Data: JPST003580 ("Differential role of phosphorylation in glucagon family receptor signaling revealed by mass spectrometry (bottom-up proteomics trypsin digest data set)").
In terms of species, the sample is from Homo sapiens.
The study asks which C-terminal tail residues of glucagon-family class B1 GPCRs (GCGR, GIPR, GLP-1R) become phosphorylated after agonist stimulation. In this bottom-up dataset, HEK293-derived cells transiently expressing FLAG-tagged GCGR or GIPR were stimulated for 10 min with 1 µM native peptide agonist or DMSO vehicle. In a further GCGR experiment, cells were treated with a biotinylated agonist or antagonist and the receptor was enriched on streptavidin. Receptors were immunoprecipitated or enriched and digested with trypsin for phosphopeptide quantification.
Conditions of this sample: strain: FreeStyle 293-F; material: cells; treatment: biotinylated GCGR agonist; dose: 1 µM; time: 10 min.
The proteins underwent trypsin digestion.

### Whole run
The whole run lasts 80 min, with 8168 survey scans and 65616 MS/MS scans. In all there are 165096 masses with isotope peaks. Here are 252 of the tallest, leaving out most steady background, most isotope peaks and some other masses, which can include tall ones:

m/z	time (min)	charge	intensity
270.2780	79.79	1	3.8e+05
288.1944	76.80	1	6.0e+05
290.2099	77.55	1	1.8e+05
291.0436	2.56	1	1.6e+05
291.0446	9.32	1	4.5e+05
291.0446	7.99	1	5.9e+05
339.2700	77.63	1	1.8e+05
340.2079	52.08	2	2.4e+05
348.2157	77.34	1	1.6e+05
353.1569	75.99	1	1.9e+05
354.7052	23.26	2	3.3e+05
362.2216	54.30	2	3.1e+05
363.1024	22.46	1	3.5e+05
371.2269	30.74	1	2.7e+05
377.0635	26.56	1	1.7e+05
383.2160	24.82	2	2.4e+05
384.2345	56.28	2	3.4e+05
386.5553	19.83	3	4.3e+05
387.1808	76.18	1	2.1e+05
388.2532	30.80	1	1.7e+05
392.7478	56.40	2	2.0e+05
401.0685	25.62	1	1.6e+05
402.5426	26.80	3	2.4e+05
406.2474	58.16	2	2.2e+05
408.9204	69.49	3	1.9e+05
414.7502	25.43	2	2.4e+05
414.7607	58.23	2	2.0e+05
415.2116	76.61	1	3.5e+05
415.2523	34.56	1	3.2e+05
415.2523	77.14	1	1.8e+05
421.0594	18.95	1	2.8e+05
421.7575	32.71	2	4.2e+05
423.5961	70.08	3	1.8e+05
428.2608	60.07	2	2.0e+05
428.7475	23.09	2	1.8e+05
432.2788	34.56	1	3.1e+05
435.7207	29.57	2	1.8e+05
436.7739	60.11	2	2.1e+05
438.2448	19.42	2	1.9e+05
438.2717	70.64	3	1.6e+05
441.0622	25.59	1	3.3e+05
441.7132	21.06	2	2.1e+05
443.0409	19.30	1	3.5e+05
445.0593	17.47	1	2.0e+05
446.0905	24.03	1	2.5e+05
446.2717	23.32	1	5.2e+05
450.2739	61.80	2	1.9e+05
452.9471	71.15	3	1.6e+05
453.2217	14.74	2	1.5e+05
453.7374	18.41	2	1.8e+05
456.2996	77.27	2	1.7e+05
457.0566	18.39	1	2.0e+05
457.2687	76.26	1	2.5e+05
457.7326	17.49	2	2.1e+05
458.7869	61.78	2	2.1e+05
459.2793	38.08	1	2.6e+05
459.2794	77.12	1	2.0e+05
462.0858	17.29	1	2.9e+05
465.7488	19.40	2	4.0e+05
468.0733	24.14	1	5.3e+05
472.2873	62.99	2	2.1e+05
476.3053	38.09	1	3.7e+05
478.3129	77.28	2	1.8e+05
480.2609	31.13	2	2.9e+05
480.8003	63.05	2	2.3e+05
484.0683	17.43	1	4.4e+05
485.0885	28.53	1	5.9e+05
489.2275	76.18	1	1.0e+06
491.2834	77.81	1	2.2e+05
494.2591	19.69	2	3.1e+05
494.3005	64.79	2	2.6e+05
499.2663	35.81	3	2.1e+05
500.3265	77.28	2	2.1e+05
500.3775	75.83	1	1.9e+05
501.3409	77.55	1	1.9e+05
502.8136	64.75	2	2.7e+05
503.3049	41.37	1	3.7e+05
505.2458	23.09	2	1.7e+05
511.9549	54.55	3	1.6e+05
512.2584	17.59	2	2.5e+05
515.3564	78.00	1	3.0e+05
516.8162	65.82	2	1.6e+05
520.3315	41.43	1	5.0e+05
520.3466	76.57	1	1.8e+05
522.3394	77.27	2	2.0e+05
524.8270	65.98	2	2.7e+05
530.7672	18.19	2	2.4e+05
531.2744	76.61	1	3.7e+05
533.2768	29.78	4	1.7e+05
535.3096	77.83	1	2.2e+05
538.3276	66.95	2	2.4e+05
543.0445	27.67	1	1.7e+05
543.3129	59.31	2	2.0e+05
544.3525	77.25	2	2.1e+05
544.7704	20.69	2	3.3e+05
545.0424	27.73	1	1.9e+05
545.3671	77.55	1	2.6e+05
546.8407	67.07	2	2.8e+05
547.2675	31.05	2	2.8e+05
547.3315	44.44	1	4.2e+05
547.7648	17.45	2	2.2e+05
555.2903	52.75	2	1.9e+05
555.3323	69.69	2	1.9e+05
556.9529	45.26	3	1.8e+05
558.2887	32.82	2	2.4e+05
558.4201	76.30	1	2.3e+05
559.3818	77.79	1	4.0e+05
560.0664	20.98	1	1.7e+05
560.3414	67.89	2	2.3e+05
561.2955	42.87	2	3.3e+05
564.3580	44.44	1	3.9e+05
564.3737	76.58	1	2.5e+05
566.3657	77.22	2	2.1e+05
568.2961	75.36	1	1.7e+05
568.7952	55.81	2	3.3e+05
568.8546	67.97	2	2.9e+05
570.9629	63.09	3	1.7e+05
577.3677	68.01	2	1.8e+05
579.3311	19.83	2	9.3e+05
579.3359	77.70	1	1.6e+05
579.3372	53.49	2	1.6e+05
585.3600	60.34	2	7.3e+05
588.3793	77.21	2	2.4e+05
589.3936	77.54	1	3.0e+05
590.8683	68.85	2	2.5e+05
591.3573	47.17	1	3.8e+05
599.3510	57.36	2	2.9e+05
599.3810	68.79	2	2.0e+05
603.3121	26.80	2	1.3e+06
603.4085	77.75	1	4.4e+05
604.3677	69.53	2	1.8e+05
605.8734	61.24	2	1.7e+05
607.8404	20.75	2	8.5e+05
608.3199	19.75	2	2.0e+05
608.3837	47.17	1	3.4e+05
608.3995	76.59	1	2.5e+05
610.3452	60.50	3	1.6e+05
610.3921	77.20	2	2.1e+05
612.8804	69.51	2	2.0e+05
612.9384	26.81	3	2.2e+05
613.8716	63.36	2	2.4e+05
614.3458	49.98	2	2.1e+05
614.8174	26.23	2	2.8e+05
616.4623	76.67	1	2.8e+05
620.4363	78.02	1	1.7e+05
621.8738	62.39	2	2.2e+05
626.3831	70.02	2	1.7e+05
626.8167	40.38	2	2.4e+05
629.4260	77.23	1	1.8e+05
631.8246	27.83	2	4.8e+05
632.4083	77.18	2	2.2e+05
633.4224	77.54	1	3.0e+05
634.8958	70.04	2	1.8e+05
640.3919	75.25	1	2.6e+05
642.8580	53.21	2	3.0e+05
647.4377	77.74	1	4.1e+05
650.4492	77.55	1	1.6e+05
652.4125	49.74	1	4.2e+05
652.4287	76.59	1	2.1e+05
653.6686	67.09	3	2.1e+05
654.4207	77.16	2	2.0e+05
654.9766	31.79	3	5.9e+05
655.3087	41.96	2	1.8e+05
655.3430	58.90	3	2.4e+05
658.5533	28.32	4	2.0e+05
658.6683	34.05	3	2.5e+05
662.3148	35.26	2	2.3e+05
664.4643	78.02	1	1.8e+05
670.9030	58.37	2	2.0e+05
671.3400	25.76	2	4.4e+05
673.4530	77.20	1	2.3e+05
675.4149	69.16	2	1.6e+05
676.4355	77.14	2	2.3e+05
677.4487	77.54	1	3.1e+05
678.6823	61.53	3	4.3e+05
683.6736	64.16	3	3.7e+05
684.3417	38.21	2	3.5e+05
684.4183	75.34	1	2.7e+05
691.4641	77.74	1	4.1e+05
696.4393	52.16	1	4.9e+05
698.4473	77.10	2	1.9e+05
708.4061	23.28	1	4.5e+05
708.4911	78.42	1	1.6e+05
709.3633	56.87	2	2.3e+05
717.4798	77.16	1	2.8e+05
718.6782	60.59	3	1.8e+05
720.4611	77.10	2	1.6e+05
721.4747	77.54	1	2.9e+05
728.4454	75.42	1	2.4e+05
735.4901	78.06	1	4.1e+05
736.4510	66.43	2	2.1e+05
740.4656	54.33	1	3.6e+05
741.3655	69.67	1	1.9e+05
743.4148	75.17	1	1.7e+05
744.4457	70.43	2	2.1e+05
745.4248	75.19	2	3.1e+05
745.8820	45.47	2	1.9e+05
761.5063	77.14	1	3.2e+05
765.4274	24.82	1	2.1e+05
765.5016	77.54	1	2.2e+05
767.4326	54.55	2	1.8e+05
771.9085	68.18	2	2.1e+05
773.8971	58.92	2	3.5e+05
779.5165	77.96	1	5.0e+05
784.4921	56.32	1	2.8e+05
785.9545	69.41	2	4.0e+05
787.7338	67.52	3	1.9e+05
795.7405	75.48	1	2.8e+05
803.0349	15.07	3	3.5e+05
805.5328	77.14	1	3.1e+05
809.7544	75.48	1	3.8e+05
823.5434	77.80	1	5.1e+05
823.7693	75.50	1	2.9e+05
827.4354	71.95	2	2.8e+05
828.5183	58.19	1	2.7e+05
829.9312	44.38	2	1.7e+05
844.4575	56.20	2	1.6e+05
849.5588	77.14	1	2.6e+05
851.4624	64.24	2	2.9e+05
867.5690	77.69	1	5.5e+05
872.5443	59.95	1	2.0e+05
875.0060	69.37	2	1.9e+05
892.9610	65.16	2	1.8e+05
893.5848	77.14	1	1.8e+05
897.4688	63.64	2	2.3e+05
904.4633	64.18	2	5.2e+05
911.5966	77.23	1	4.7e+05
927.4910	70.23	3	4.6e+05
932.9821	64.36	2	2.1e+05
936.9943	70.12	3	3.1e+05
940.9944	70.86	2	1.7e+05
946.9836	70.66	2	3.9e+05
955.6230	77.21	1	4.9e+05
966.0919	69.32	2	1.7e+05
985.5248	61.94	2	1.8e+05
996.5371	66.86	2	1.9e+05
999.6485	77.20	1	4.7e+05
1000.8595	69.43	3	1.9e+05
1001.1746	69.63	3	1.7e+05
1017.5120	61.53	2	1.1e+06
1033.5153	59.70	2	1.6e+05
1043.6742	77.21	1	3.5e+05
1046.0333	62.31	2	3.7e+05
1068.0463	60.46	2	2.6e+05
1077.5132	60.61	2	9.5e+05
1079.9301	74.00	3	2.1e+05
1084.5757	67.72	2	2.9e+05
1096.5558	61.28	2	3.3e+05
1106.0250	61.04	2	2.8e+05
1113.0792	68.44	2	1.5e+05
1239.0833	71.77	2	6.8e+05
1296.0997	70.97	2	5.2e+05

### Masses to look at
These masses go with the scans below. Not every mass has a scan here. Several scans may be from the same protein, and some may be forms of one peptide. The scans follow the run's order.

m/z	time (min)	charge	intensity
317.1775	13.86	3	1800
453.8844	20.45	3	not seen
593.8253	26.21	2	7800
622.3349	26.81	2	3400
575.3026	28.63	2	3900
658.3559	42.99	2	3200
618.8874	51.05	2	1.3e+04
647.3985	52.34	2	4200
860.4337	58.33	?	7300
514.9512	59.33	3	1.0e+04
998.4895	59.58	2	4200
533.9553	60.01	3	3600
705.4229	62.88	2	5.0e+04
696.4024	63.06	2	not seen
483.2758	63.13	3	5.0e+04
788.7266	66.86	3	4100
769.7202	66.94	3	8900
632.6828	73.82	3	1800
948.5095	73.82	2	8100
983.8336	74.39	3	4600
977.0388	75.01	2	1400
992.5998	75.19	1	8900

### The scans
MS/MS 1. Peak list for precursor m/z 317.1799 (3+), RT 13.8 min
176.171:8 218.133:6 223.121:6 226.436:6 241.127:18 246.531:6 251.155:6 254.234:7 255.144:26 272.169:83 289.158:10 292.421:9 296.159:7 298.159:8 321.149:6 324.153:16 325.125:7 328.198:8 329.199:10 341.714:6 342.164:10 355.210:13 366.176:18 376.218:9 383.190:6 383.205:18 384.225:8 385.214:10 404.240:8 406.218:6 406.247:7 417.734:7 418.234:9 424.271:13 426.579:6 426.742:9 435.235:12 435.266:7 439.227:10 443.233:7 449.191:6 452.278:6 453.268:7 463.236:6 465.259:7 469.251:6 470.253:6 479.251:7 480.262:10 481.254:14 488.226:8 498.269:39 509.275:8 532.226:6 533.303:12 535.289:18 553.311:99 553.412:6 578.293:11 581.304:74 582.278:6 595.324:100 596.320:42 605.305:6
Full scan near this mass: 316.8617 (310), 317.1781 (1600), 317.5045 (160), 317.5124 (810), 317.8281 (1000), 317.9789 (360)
Ranking:
- PTRPPEPR | high, 99%
Source protein: La-related protein 1 (LARP1, Q6PKG0)
Assigned peaks:
ion	m/z
y4-NH3++	241.127
y2-NH3+	255.144
y2+	272.169
y5-H2O++	289.158
y5++	298.159
b3+	355.210
y6++	376.218
y3-H2O+	383.205
y7-H2O++	417.734
y7++	426.742
b4-NH3+	435.235
y4-H2O+	480.262
y4+	498.269
y5-NH3+	578.293
y5+	595.324

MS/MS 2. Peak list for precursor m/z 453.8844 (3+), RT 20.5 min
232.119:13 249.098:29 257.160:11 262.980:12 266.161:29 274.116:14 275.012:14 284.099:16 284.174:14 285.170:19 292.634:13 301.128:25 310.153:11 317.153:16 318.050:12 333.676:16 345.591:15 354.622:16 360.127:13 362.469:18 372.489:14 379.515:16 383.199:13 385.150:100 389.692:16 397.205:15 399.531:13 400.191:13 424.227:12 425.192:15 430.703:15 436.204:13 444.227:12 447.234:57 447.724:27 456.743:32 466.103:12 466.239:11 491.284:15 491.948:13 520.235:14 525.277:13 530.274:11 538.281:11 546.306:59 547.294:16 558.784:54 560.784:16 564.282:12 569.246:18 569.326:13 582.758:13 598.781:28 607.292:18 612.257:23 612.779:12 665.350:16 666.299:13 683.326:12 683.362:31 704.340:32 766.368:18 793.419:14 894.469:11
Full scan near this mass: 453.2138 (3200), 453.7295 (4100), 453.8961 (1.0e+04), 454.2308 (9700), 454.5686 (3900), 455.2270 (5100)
Ranking:
- ENGFTQHVYHK | high, 99%
Source protein: La-related protein 1 (LARP1, Q6PKG0)
Assigned peaks:
ion	m/z
y2-H2O+	266.161
y2+	284.174
y5-NH3++	333.676
y3+	447.234
y7-H2O++	447.724
y7++	456.743
internal TQHV	466.239
y8++	530.274
y4+	546.306
y9++	558.784
y10-NH3++	607.292
y5+	683.362
y7-H2O+	894.469

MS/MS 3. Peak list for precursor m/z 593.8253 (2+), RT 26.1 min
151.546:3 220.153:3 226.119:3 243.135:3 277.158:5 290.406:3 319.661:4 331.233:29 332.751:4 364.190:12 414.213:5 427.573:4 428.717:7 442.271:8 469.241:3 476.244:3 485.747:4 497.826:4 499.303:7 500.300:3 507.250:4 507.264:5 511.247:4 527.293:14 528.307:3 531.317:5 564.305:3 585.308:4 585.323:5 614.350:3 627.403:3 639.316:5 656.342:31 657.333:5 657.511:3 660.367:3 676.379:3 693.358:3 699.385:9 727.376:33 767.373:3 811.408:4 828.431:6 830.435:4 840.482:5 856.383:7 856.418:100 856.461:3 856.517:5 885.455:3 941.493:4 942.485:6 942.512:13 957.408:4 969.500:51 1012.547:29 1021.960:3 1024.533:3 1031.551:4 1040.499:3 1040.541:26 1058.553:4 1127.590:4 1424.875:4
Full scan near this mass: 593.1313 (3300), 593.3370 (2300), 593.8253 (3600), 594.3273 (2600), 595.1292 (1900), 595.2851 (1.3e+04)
Ranking:
- RQELEAELAK | high, 99%
Source protein: Plectin (PLEC, Q15149)
Assigned peaks:
ion	m/z
internal EL	243.135
b5-H2O++	319.661
y3+	331.233
b6++	364.190
b3+	414.213
b7++	428.717
y4-H2O+	442.271
b8-H2O++	476.244
a4+	499.303
y9-NH3++	507.264
b4+	527.293
y5+	531.317
prec-NH3++	585.308
b5-NH3+	639.316
b5+	656.342
y6+	660.367
a6+	699.385
b6+	727.376
b7+	856.418
y8-NH3+	885.455
b8+	969.500
y9-H2O+	1012.547
b9+	1040.541

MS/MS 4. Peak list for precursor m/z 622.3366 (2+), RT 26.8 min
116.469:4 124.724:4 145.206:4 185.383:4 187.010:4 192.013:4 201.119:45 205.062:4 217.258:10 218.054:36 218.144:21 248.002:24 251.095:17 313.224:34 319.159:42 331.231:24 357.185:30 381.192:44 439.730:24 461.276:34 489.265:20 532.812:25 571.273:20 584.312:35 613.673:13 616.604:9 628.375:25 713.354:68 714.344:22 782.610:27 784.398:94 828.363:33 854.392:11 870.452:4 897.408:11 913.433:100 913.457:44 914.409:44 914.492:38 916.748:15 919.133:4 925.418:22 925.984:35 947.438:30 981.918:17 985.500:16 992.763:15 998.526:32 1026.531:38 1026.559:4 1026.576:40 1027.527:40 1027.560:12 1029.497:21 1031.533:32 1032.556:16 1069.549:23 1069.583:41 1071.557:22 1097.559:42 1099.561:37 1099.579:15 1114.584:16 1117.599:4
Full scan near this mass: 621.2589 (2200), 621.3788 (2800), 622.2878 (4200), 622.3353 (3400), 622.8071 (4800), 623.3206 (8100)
Ranking: unknown

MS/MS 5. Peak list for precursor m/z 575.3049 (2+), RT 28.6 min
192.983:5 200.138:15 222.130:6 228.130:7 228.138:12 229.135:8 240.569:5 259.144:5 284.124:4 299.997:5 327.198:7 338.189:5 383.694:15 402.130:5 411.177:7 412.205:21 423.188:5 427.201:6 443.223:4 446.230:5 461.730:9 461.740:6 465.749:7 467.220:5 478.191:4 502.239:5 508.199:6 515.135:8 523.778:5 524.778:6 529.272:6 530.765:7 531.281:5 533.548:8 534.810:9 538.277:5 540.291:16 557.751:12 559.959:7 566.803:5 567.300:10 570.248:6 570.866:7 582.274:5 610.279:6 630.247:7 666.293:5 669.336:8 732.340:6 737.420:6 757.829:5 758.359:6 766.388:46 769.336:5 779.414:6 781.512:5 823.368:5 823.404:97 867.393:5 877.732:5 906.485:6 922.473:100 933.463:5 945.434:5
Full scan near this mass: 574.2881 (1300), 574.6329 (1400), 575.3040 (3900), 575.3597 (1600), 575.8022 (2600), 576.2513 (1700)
Ranking:
- (+57.02)-GLVGPELHDR | medium, 65%
Source protein: Plectin (PLEC, Q15149), if the peptide is right
Assigned peaks:
ion	m/z
a2+	200.138
b2+	228.138
internal GPE	284.124
b3+	327.198
y6++	383.694
y7++	412.205
y3+	427.201
y8++	461.740
y4+	540.291
y5+	669.336
y6+	766.388
y7+	823.404
y8+	922.473

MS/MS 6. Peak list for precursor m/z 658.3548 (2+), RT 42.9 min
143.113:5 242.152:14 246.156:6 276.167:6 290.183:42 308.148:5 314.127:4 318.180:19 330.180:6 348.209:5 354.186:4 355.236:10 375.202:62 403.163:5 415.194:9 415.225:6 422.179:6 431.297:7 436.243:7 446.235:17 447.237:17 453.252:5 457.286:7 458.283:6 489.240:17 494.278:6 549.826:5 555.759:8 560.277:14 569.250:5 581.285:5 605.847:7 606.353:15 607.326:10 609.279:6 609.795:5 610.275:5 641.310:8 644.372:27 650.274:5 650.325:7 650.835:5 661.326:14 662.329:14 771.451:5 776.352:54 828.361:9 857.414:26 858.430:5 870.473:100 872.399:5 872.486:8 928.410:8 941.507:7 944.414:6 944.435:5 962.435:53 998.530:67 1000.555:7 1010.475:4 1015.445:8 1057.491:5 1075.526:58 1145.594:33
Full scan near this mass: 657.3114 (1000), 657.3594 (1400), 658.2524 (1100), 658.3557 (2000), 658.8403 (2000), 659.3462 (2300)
Ranking:
- (+57.02)-LFGAPEPSTIAR | fairly high, 85%
Source protein: La-related protein 1 (LARP1, Q6PKG0)
Assigned peaks:
ion	m/z
y2+	246.156
a2+	290.183
b2+	318.180
b3+	375.202
b4+	446.235
y6+	644.372
y8+	870.473
y9+	941.507
y10+	998.530
y11+	1145.594

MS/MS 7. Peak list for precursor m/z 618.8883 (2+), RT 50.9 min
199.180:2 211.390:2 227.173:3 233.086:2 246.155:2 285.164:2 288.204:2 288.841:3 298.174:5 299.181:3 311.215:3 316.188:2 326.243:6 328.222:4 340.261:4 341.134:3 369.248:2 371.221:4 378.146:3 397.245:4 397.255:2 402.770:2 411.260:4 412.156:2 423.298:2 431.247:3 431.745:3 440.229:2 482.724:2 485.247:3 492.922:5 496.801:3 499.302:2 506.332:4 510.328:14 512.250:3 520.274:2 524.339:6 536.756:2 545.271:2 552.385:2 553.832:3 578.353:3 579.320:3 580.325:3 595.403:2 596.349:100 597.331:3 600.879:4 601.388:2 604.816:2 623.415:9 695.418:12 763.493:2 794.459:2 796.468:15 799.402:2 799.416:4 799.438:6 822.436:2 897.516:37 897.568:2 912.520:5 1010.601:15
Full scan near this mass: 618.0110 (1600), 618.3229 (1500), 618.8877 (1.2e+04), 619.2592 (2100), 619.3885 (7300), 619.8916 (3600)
Ranking:
- ILITTVPPNLR | high, 99%
Source protein: Interleukin enhancer-binding factor 2 (ILF2, Q12905)
Assigned peaks:
ion	m/z
a2+	199.180
b2+	227.173
y2+	288.204
internal TVP	298.174
internal ITT	316.188
internal LIT	328.222
b3+	340.261
b4-H2O+	423.298
y9-H2O++	496.801
y4+	499.302
b5-H2O+	524.339
y10-NH3++	553.832
y5-NH3+	579.320
y5+	596.349
b6-H2O+	623.415
y6+	695.418
y7+	796.468
y8+	897.516
y9+	1010.601

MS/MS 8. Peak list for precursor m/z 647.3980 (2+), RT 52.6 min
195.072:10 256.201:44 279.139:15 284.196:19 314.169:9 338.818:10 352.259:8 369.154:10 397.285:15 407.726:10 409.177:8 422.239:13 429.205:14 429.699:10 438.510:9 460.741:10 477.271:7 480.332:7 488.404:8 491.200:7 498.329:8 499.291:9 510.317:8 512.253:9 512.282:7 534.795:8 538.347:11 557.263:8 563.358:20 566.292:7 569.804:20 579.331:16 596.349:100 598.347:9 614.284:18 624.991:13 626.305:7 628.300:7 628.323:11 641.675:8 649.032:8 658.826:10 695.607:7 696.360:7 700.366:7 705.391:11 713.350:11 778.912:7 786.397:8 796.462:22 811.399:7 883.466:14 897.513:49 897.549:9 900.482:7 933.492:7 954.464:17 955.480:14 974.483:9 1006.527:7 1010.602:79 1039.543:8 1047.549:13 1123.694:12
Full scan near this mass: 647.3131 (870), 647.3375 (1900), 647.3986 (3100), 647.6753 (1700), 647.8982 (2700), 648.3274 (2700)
Relative to scan 7, this peptide measures about 57.02 Da heavier. Recurring here: that scan's y4+, y5+, y7+, y8+ and y9+. Shifted by that mass: that scan's b2+ to 284.196, b3+ to 397.285.
Ranking:
- (+57.02)-ILITTVPPNLR | fairly high, 85%
Source protein: Interleukin enhancer-binding factor 2 (ILF2, Q12905)
Assigned peaks:
ion	m/z
a2+	256.201
b2+	284.196
b3+	397.285
internal PPNL	422.239
b4+	498.329
y4+	499.291
y5-NH3+	579.331
y5+	596.349
y7+	796.462
y8+	897.513
y9+	1010.602
y10+	1123.694

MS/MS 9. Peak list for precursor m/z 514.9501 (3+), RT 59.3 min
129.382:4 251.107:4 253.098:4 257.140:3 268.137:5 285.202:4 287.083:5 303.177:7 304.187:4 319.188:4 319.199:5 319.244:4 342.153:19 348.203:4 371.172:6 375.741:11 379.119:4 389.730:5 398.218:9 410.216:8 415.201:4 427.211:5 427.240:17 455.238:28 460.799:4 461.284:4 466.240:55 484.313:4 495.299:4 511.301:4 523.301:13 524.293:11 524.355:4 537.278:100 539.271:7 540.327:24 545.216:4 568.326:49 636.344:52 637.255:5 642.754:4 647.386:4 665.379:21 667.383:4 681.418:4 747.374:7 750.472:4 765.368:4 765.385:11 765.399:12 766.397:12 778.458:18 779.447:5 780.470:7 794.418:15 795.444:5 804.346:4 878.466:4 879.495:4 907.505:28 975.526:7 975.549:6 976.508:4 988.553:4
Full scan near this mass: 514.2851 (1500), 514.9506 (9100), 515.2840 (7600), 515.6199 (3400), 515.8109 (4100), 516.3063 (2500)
Ranking:
- LGFHLPLEVAYQR | high, 99%
Source protein: Plectin (PLEC, Q15149)
Assigned peaks:
ion	m/z
y2+	303.177
internal GFH	342.153
internal HLP	348.203
b7++	389.730
internal FHL	398.218
b4+	455.238
internal HLPL	461.284
y3+	466.240
y4+	537.278
a5+	540.327
b5+	568.326
y5+	636.344
b6+	665.379
y6-H2O+	747.374
y6+	765.385
b7+	778.458
y7+	878.466
b8+	907.505
y8+	975.526
b9-H2O+	988.553

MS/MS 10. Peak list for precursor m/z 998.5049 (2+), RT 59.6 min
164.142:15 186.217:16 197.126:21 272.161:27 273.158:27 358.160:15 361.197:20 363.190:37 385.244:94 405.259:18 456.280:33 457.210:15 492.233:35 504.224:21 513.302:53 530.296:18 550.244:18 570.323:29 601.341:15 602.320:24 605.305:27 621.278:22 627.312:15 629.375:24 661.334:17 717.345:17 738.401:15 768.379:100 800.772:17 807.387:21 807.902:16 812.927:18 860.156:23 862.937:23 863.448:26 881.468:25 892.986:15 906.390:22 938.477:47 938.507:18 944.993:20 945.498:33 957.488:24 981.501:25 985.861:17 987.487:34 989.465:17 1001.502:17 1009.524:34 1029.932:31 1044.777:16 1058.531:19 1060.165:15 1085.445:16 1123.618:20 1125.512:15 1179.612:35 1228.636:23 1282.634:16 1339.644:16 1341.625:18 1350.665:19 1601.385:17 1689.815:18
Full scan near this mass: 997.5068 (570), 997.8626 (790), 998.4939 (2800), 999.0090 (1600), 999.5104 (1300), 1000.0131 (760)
Ranking:
- (+57.02)-TLLQGSGC(+57.02)LAGIYLEDTK | medium, 75%
Source protein: Plectin (PLEC, Q15149), if the peptide is right
Assigned peaks:
ion	m/z
b2+	272.161
internal LED	358.160
y3+	363.190
b3+	385.244
y4+	492.233
b4+	513.302
b5+	570.323
y5+	605.305
y12-H2O++	661.334
y6+	768.379
y16++	862.937
y7-H2O+	863.448
y7+	881.468
y8+	938.477
b9+	987.487
y9+	1009.524
b10+	1058.531
b12+	1228.636
y11+	1282.634
y12+	1339.644

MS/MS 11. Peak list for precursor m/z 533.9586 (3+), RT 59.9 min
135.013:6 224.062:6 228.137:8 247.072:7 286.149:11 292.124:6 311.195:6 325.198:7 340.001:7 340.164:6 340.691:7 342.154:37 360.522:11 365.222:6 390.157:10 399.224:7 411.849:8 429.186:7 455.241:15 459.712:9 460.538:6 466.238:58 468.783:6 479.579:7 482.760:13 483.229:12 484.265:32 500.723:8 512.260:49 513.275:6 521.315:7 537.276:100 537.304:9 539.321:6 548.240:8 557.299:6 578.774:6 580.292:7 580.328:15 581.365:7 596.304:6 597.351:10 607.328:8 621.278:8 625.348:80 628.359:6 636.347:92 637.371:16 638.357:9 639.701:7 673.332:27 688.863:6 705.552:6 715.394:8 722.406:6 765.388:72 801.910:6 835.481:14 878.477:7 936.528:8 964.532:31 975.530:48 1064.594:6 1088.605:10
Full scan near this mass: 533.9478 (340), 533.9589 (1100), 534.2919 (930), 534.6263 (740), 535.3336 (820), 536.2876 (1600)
Relative to scan 9, this peptide measures about 57.03 Da heavier. The peaks in common include scan 9's y3+, y4+, y5+, y6+, y7+ and y8+. Moved by the same mass: that scan's b4+ to 512.260, b5+ to 625.348, b6+ to 722.406, b7+ to 835.481, b8+ to 964.532.
Ranking:
- (+57.02)-LGFHLPLEVAYQR | low, 60%
- LGFH(+57.02)LPLEVAYQR | very low, 15%
Same sequence; the site is what is uncertain.
Source protein: Plectin (PLEC, Q15149), if the peptide is right
Assigned peaks for the leading candidate:
ion	m/z
b2+	228.137
y2-NH3+	286.149
internal GFH	342.154
internal GFHL	455.241
y3+	466.238
b8++	482.760
a4+	484.265
b4+	512.260
y4+	537.276
a5+	597.351
b5-H2O+	607.328
b5+	625.348
y5+	636.347
y12++	715.394
b6+	722.406
y6+	765.388
b7+	835.481
y7+	878.477
a8+	936.528
b8+	964.532
y8+	975.530
y9+	1088.605

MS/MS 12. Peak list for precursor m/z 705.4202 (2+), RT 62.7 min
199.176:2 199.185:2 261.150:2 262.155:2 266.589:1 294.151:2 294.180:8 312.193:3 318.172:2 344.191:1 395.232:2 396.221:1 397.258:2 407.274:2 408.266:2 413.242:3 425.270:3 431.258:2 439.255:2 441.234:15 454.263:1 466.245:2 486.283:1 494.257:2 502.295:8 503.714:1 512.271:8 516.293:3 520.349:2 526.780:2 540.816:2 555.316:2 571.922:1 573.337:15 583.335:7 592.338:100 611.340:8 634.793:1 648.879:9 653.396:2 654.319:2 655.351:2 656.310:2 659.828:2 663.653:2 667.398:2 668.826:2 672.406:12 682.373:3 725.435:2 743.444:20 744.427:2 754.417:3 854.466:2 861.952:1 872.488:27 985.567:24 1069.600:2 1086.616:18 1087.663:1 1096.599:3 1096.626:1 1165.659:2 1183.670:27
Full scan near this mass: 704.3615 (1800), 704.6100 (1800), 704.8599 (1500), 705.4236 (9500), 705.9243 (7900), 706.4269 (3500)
Ranking:
- ILPTLEAVAALGNK | high, 99%
Source protein: Interleukin enhancer-binding factor 2 (ILF2, Q12905)
Assigned peaks:
ion	m/z
internal LPT-H2O	294.180
internal LPT	312.193
y3+	318.172
internal LEAV	413.242
b4+	425.270
y4+	431.258
internal PTLE	441.234
y5+	502.295
internal PTLEA	512.271
b5-H2O+	520.349
y6+	573.337
y12-H2O++	583.335
y12++	592.338
internal PTLEAV	611.340
y13++	648.879
b6+	667.398
y7+	672.406
y8+	743.444
y9-H2O+	854.466
y9+	872.488
y10+	985.567
y11-NH3+	1069.600
y11+	1086.616
y12-H2O+	1165.659
y12+	1183.670

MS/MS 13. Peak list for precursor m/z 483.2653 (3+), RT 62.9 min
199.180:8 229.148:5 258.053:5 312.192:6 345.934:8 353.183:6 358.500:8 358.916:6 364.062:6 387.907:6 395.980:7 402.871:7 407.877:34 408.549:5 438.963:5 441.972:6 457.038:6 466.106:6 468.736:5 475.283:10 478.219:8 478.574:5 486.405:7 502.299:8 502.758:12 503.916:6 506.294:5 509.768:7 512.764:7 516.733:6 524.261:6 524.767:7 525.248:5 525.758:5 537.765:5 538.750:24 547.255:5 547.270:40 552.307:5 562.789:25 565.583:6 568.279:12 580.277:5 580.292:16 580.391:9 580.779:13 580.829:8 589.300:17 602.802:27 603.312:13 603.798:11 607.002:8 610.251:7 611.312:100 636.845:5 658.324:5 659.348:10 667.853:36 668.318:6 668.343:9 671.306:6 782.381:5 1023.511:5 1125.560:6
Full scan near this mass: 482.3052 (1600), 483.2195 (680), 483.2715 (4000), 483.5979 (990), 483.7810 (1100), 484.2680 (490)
Ranking:
- ILPTLEAVAALGNK with a calcium ion in place of two protons (+37.947 Da) (unlocalised) | very low, 35%
Source protein: Interleukin enhancer-binding factor 2 (ILF2, Q12905), if the peptide is right
Assigned peaks:
ion	m/z
a2+	199.180
internal LPT	312.192
y12+++	407.877
y5+	502.299
y11++	562.789
y12-NH3++	602.802
y12++	611.312
y13++	667.853
y10+	1023.511

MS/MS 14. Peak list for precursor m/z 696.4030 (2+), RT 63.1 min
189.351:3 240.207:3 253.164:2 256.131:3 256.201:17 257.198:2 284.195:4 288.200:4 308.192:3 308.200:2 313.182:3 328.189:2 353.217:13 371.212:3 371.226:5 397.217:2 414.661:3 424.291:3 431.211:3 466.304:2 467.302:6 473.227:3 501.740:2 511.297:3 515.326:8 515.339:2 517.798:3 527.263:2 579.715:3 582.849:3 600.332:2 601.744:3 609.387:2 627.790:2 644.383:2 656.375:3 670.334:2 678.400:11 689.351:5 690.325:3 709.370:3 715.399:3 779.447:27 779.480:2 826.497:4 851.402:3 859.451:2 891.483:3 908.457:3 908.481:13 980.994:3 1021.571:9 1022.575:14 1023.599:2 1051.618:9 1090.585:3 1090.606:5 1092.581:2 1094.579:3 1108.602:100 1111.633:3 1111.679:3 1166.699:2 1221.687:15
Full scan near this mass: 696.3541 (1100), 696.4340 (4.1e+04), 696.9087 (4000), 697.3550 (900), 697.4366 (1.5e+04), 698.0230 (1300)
Ranking:
- (+57.02)-IISLETYNLLR | medium, 80%
Source protein: Plectin (PLEC, Q15149), if the peptide is right
Assigned peaks:
ion	m/z
a2+	256.201
b2+	284.195
y2+	288.200
b3-H2O+	353.217
b3+	371.226
internal SLET	431.211
b4-H2O+	466.304
y8++	511.297
y4+	515.326
y5+	678.400
y6+	779.447
b7-H2O+	859.451
y7+	908.481
y8+	1021.571
y9-H2O+	1090.585
y9+	1108.602
y10+	1221.687

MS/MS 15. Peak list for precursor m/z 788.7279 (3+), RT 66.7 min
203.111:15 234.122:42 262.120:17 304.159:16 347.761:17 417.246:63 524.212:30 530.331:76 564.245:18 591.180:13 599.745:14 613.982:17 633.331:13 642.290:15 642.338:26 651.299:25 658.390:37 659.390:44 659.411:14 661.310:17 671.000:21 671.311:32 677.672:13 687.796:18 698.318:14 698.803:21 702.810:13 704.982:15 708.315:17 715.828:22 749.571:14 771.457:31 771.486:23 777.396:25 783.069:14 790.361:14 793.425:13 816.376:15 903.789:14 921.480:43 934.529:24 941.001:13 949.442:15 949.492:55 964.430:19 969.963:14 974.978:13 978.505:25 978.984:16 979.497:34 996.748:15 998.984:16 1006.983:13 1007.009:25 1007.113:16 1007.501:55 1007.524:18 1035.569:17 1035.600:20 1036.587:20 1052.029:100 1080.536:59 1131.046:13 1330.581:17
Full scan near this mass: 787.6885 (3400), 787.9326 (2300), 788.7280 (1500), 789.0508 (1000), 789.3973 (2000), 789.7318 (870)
Ranking:
- GFFDPNTH(+57.02)ENLTYLQLLER | low, 40%
- (+57.02)-GFFDPNTHENLTYLQLLER | very low, 25%
- GFFDPNTHE(+57.02)NLTYLQLLER | very low, 5%
Same sequence; the site is what is uncertain.
Source protein: Plectin (PLEC, Q15149) (or a close relative), if the peptide is right
Assigned peaks for the leading candidate:
ion	m/z
y2+	304.159
y3+	417.246
y4+	530.331
b5+	564.245
b10-H2O++	599.745
y5+	658.390
b12++	715.828
y6+	771.486
y12++	793.425
y7+	934.529
y15++	949.492
y16++	1007.009
y8+	1035.569
y17++	1080.536

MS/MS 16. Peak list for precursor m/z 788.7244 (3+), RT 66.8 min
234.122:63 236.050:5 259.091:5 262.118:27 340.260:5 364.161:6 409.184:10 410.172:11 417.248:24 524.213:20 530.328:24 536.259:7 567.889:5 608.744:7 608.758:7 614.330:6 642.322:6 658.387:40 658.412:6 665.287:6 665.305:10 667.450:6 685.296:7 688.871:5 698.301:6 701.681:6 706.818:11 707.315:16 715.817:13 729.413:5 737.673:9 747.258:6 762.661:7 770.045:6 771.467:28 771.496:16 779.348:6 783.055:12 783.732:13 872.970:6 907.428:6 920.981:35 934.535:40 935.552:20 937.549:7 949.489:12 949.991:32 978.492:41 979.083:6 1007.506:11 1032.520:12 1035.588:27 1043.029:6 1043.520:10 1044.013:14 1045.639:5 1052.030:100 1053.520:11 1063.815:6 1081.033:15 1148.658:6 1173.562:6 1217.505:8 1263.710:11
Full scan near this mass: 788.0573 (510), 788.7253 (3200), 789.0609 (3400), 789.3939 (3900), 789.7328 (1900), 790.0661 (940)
Ranking:
- (+57.02)-GFFDPNTHENLTYLQLLER | medium, 70%
Source protein: Plectin (PLEC, Q15149) (or a close relative), if the peptide is right
Assigned peaks:
ion	m/z
a2+	234.122
b2+	262.118
b3+	409.184
internal FFD	410.172
y3+	417.248
b4+	524.213
y4+	530.328
b10++	608.758
y5+	658.387
b11++	665.305
b12-H2O++	706.818
b12-NH3++	707.315
b12++	715.817
y6+	771.467
prec-NH3+++	783.055
y15++	920.981
y7+	934.535
y16++	978.492
y8+	1035.588
y17-H2O++	1043.029
y17-NH3++	1043.520
y17-NH3++ isotope	1044.013
y17++	1052.030
y9+	1148.658

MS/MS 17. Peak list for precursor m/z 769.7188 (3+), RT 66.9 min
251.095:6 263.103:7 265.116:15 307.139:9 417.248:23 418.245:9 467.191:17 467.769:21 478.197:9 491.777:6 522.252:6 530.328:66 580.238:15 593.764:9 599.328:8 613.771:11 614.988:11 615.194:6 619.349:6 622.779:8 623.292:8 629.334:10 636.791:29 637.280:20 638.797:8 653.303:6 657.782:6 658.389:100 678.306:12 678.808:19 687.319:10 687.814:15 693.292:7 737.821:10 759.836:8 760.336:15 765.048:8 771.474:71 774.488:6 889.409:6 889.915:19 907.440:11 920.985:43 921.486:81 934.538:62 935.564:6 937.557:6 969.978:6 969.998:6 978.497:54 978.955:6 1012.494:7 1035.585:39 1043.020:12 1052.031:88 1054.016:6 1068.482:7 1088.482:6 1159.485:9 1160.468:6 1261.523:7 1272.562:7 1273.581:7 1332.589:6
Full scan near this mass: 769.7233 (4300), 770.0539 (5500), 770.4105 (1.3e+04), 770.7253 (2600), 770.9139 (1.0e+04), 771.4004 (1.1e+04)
Ranking:
- GFFDPNTHENLTYLQLLER | high, 99%
Source protein: Plectin (PLEC, Q15149) (or a close relative)
Assigned peaks:
ion	m/z
internal FD	263.103
internal TY	265.116
y3+	417.248
b4+	467.191
y7++	467.769
y4+	530.328
b10++	580.238
b11++	636.791
y5+	658.389
b12-H2O++	678.306
b12-NH3++	678.808
b12++	687.319
b12++ isotope	687.814
internal PNTHEN	693.292
b13-H2O++	759.836
b13-NH3++	760.336
y6+	771.474
b15++	889.409
y15++	920.985
y15++ isotope	921.486
y7+	934.538
y16-NH3++	969.978
y16++	978.497
y8+	1035.585
y17-H2O++	1043.020
y17++	1052.031
b10+	1159.485
b11+	1272.562

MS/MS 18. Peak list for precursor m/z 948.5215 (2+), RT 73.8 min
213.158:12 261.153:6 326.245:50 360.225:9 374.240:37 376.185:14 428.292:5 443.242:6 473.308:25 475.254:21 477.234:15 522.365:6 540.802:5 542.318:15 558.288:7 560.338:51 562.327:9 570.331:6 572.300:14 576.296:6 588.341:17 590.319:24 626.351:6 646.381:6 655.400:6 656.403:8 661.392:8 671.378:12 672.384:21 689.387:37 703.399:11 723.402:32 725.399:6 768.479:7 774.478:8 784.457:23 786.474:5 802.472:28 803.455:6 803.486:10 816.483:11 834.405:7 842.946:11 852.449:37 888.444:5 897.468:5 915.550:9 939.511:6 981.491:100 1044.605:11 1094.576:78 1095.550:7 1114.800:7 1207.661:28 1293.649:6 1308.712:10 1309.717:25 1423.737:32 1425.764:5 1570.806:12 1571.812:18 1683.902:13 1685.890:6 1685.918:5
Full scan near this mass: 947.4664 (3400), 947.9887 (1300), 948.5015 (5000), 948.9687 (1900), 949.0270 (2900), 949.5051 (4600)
Ranking:
- IVLFDTLLEEYSVLNK | high, 99%
Source protein: CAAX prenyl protease 1 homolog (ZMPSTE24, O75844)
Assigned peaks:
ion	m/z
b2+	213.158
y2+	261.153
b3+	326.245
y3+	374.240
internal LFD	376.185
b4+	473.308
internal VLFD	475.254
internal LFDT	477.234
y5+	560.338
b5-H2O+	570.331
b5+	588.341
a6+	661.392
b6-H2O+	671.378
b6+	689.387
y6+	723.402
a7+	774.478
b7-H2O+	784.457
b7+	802.472
y7+	852.449
b8+	915.550
prec-H2O++	939.511
y8+	981.491
b9+	1044.605
y9+	1094.576
y10+	1207.661
y11+	1308.712
b12+	1423.737
y13+	1570.806
y13+ isotope	1571.812
y14+	1683.902

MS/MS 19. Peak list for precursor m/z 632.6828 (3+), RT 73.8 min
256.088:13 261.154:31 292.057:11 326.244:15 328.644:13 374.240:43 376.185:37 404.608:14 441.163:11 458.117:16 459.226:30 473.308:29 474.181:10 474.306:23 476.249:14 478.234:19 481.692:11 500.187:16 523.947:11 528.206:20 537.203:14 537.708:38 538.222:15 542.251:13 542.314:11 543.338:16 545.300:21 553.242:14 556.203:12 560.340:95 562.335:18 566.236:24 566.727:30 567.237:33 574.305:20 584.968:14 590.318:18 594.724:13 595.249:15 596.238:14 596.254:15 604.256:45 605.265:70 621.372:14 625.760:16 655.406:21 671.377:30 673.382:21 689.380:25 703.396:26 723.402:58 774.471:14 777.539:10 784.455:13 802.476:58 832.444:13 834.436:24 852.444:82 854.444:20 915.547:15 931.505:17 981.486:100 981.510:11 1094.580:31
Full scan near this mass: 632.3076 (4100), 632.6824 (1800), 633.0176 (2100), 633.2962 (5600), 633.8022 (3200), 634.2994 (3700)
The same neutral mass as scan 18, at another charge and at about the same time. Shared peaks include scan 18's b8+, y2+, y3+, y5+, y6+, y7+, y8+ and y9+.
Ranking:
- IVLFDTLLEEYSVLNK | high, 99%
Source protein: CAAX prenyl protease 1 homolog (ZMPSTE24, O75844)
Assigned peaks:
ion	m/z
y2+	261.154
b3+	326.244
y3+	374.240
internal LFD	376.185
b4+	473.308
y5+	560.340
b6-H2O+	671.377
b6+	689.380
y6+	723.402
a7+	774.471
b7-H2O+	784.455
b7+	802.476
y7-H2O+	834.436
y7+	852.444
b8+	915.547
y8+	981.486
y9+	1094.580

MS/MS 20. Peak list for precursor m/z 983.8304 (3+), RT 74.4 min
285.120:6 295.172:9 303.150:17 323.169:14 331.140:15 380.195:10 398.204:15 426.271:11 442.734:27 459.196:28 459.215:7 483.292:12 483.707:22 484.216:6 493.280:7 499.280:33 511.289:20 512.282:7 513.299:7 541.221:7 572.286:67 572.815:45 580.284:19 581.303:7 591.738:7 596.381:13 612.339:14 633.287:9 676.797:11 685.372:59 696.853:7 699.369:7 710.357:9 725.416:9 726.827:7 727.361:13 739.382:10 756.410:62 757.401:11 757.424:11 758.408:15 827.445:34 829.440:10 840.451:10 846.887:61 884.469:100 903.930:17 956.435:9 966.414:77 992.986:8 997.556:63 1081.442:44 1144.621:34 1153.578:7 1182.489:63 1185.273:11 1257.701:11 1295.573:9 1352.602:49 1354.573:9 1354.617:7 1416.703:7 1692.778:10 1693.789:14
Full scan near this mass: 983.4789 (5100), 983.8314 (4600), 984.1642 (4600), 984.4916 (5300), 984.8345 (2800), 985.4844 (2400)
Ranking:
- (+57.02)-C(+57.02)LQILAAGLFLPGSVGITDPC(+57.02)ESGNFR | medium, 70%
Source protein: Interleukin enhancer-binding factor 2 (ILF2, Q12905), if the peptide is right
Assigned peaks:
ion	m/z
a2+	303.150
b2+	331.140
internal PGSVG	398.204
internal QILA	426.271
b3+	459.196
y8++	483.707
internal PGSVGI	511.289
y9++	541.221
b4+	572.286
y5+	580.284
y10++	591.738
y12++	676.797
b5+	685.372
b6-NH3+	739.382
b6+	756.410
b7+	827.445
y16++	846.887
b8+	884.469
y8+	966.414
b9+	997.556
y9+	1081.442
b10+	1144.621
y10+	1182.489
b11+	1257.701
y11+	1295.573
y12+	1352.602
y16+	1692.778
y16+ isotope	1693.789

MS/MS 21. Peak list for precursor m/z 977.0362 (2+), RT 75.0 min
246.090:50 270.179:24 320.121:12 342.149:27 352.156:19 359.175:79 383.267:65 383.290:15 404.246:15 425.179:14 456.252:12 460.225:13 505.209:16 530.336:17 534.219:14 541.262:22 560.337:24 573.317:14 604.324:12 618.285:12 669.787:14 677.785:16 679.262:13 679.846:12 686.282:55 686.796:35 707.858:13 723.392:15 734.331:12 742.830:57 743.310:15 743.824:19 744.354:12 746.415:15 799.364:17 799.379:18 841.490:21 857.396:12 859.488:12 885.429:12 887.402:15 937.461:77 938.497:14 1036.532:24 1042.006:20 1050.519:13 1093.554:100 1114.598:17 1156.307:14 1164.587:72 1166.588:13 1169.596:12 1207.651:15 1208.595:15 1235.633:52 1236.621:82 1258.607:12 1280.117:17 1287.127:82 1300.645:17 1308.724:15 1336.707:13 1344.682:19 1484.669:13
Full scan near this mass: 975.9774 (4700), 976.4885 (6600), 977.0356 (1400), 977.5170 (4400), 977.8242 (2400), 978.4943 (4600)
Ranking:
- (+57.02)-IVLFDTLLEEYSVLNK | low, 40%
Source protein: CAAX prenyl protease 1 homolog (ZMPSTE24, O75844), if the peptide is right
Assigned peaks:
ion	m/z
b2+	270.179
b3+	383.267
b4+	530.336
y5+	560.337
y10++	604.324
y6+	723.392
b6+	746.415
b7-H2O+	841.490
b7+	859.488
y10+	1207.651
y11+	1308.724

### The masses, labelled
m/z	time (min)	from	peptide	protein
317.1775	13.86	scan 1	PTRPPEPR	LARP1
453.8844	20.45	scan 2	ENGFTQHVYHK	LARP1
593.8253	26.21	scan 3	RQELEAELAK	PLEC
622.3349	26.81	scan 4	not assigned	-
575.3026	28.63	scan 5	(+57.02)-GLVGPELHDR (uncertain)	PLEC, if the peptide is right
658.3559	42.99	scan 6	(+57.02)-LFGAPEPSTIAR	LARP1
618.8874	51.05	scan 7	ILITTVPPNLR	ILF2
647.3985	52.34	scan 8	(+57.02)-ILITTVPPNLR	ILF2
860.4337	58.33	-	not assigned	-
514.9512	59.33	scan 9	LGFHLPLEVAYQR	PLEC
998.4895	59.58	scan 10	(+57.02)-TLLQGSGC(+57.02)LAGIYLEDTK (uncertain)	PLEC, if the peptide is right
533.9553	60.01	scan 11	(+57.02)-LGFHLPLEVAYQR (uncertain)	PLEC, if the peptide is right
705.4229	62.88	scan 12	ILPTLEAVAALGNK	ILF2
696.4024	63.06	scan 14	(+57.02)-IISLETYNLLR (uncertain)	PLEC, if the peptide is right
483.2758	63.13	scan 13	ILPTLEAVAALGNK with a calcium ion in place of two protons (+37.947 Da); the site is not settled (only a guess)	ILF2, if the peptide is right
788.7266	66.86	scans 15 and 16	(+57.02)-GFFDPNTHENLTYLQLLER (uncertain)	PLEC (or a close relative), if the peptide is right
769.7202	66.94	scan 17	GFFDPNTHENLTYLQLLER	PLEC (or a close relative)
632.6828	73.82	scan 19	IVLFDTLLEEYSVLNK	ZMPSTE24
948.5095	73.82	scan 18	IVLFDTLLEEYSVLNK	ZMPSTE24
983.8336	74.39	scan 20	(+57.02)-C(+57.02)LQILAAGLFLPGSVGITDPC(+57.02)ESGNFR (uncertain)	ILF2, if the peptide is right
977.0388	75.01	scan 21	(+57.02)-IVLFDTLLEEYSVLNK (only a guess)	ZMPSTE24, if the peptide is right
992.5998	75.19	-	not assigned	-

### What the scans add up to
- Scans 1, 2 and 6: 3 peptides of La-related protein 1 (LARP1, Q6PKG0). These scans cover residues 272-279, 754-765 and 882-892 of its 1096 residues.
- Scans 3, 9 and 17: 3 peptides of Plectin (PLEC, Q15149). These scans cover residues 1887-1896, 2989-3007 and 3951-3963 of its 4684 residues. 1 of the peptides could also come from a close relative. Scans 5, 10, 11, 14, 15 and 16 may belong here too.
- Scans 7, 8 and 12: 2 peptides of Interleukin enhancer-binding factor 2 (ILF2, Q12905). These scans cover residues 128-141 and 175-185 of its 390 residues. Scans 13 and 20 may belong here too.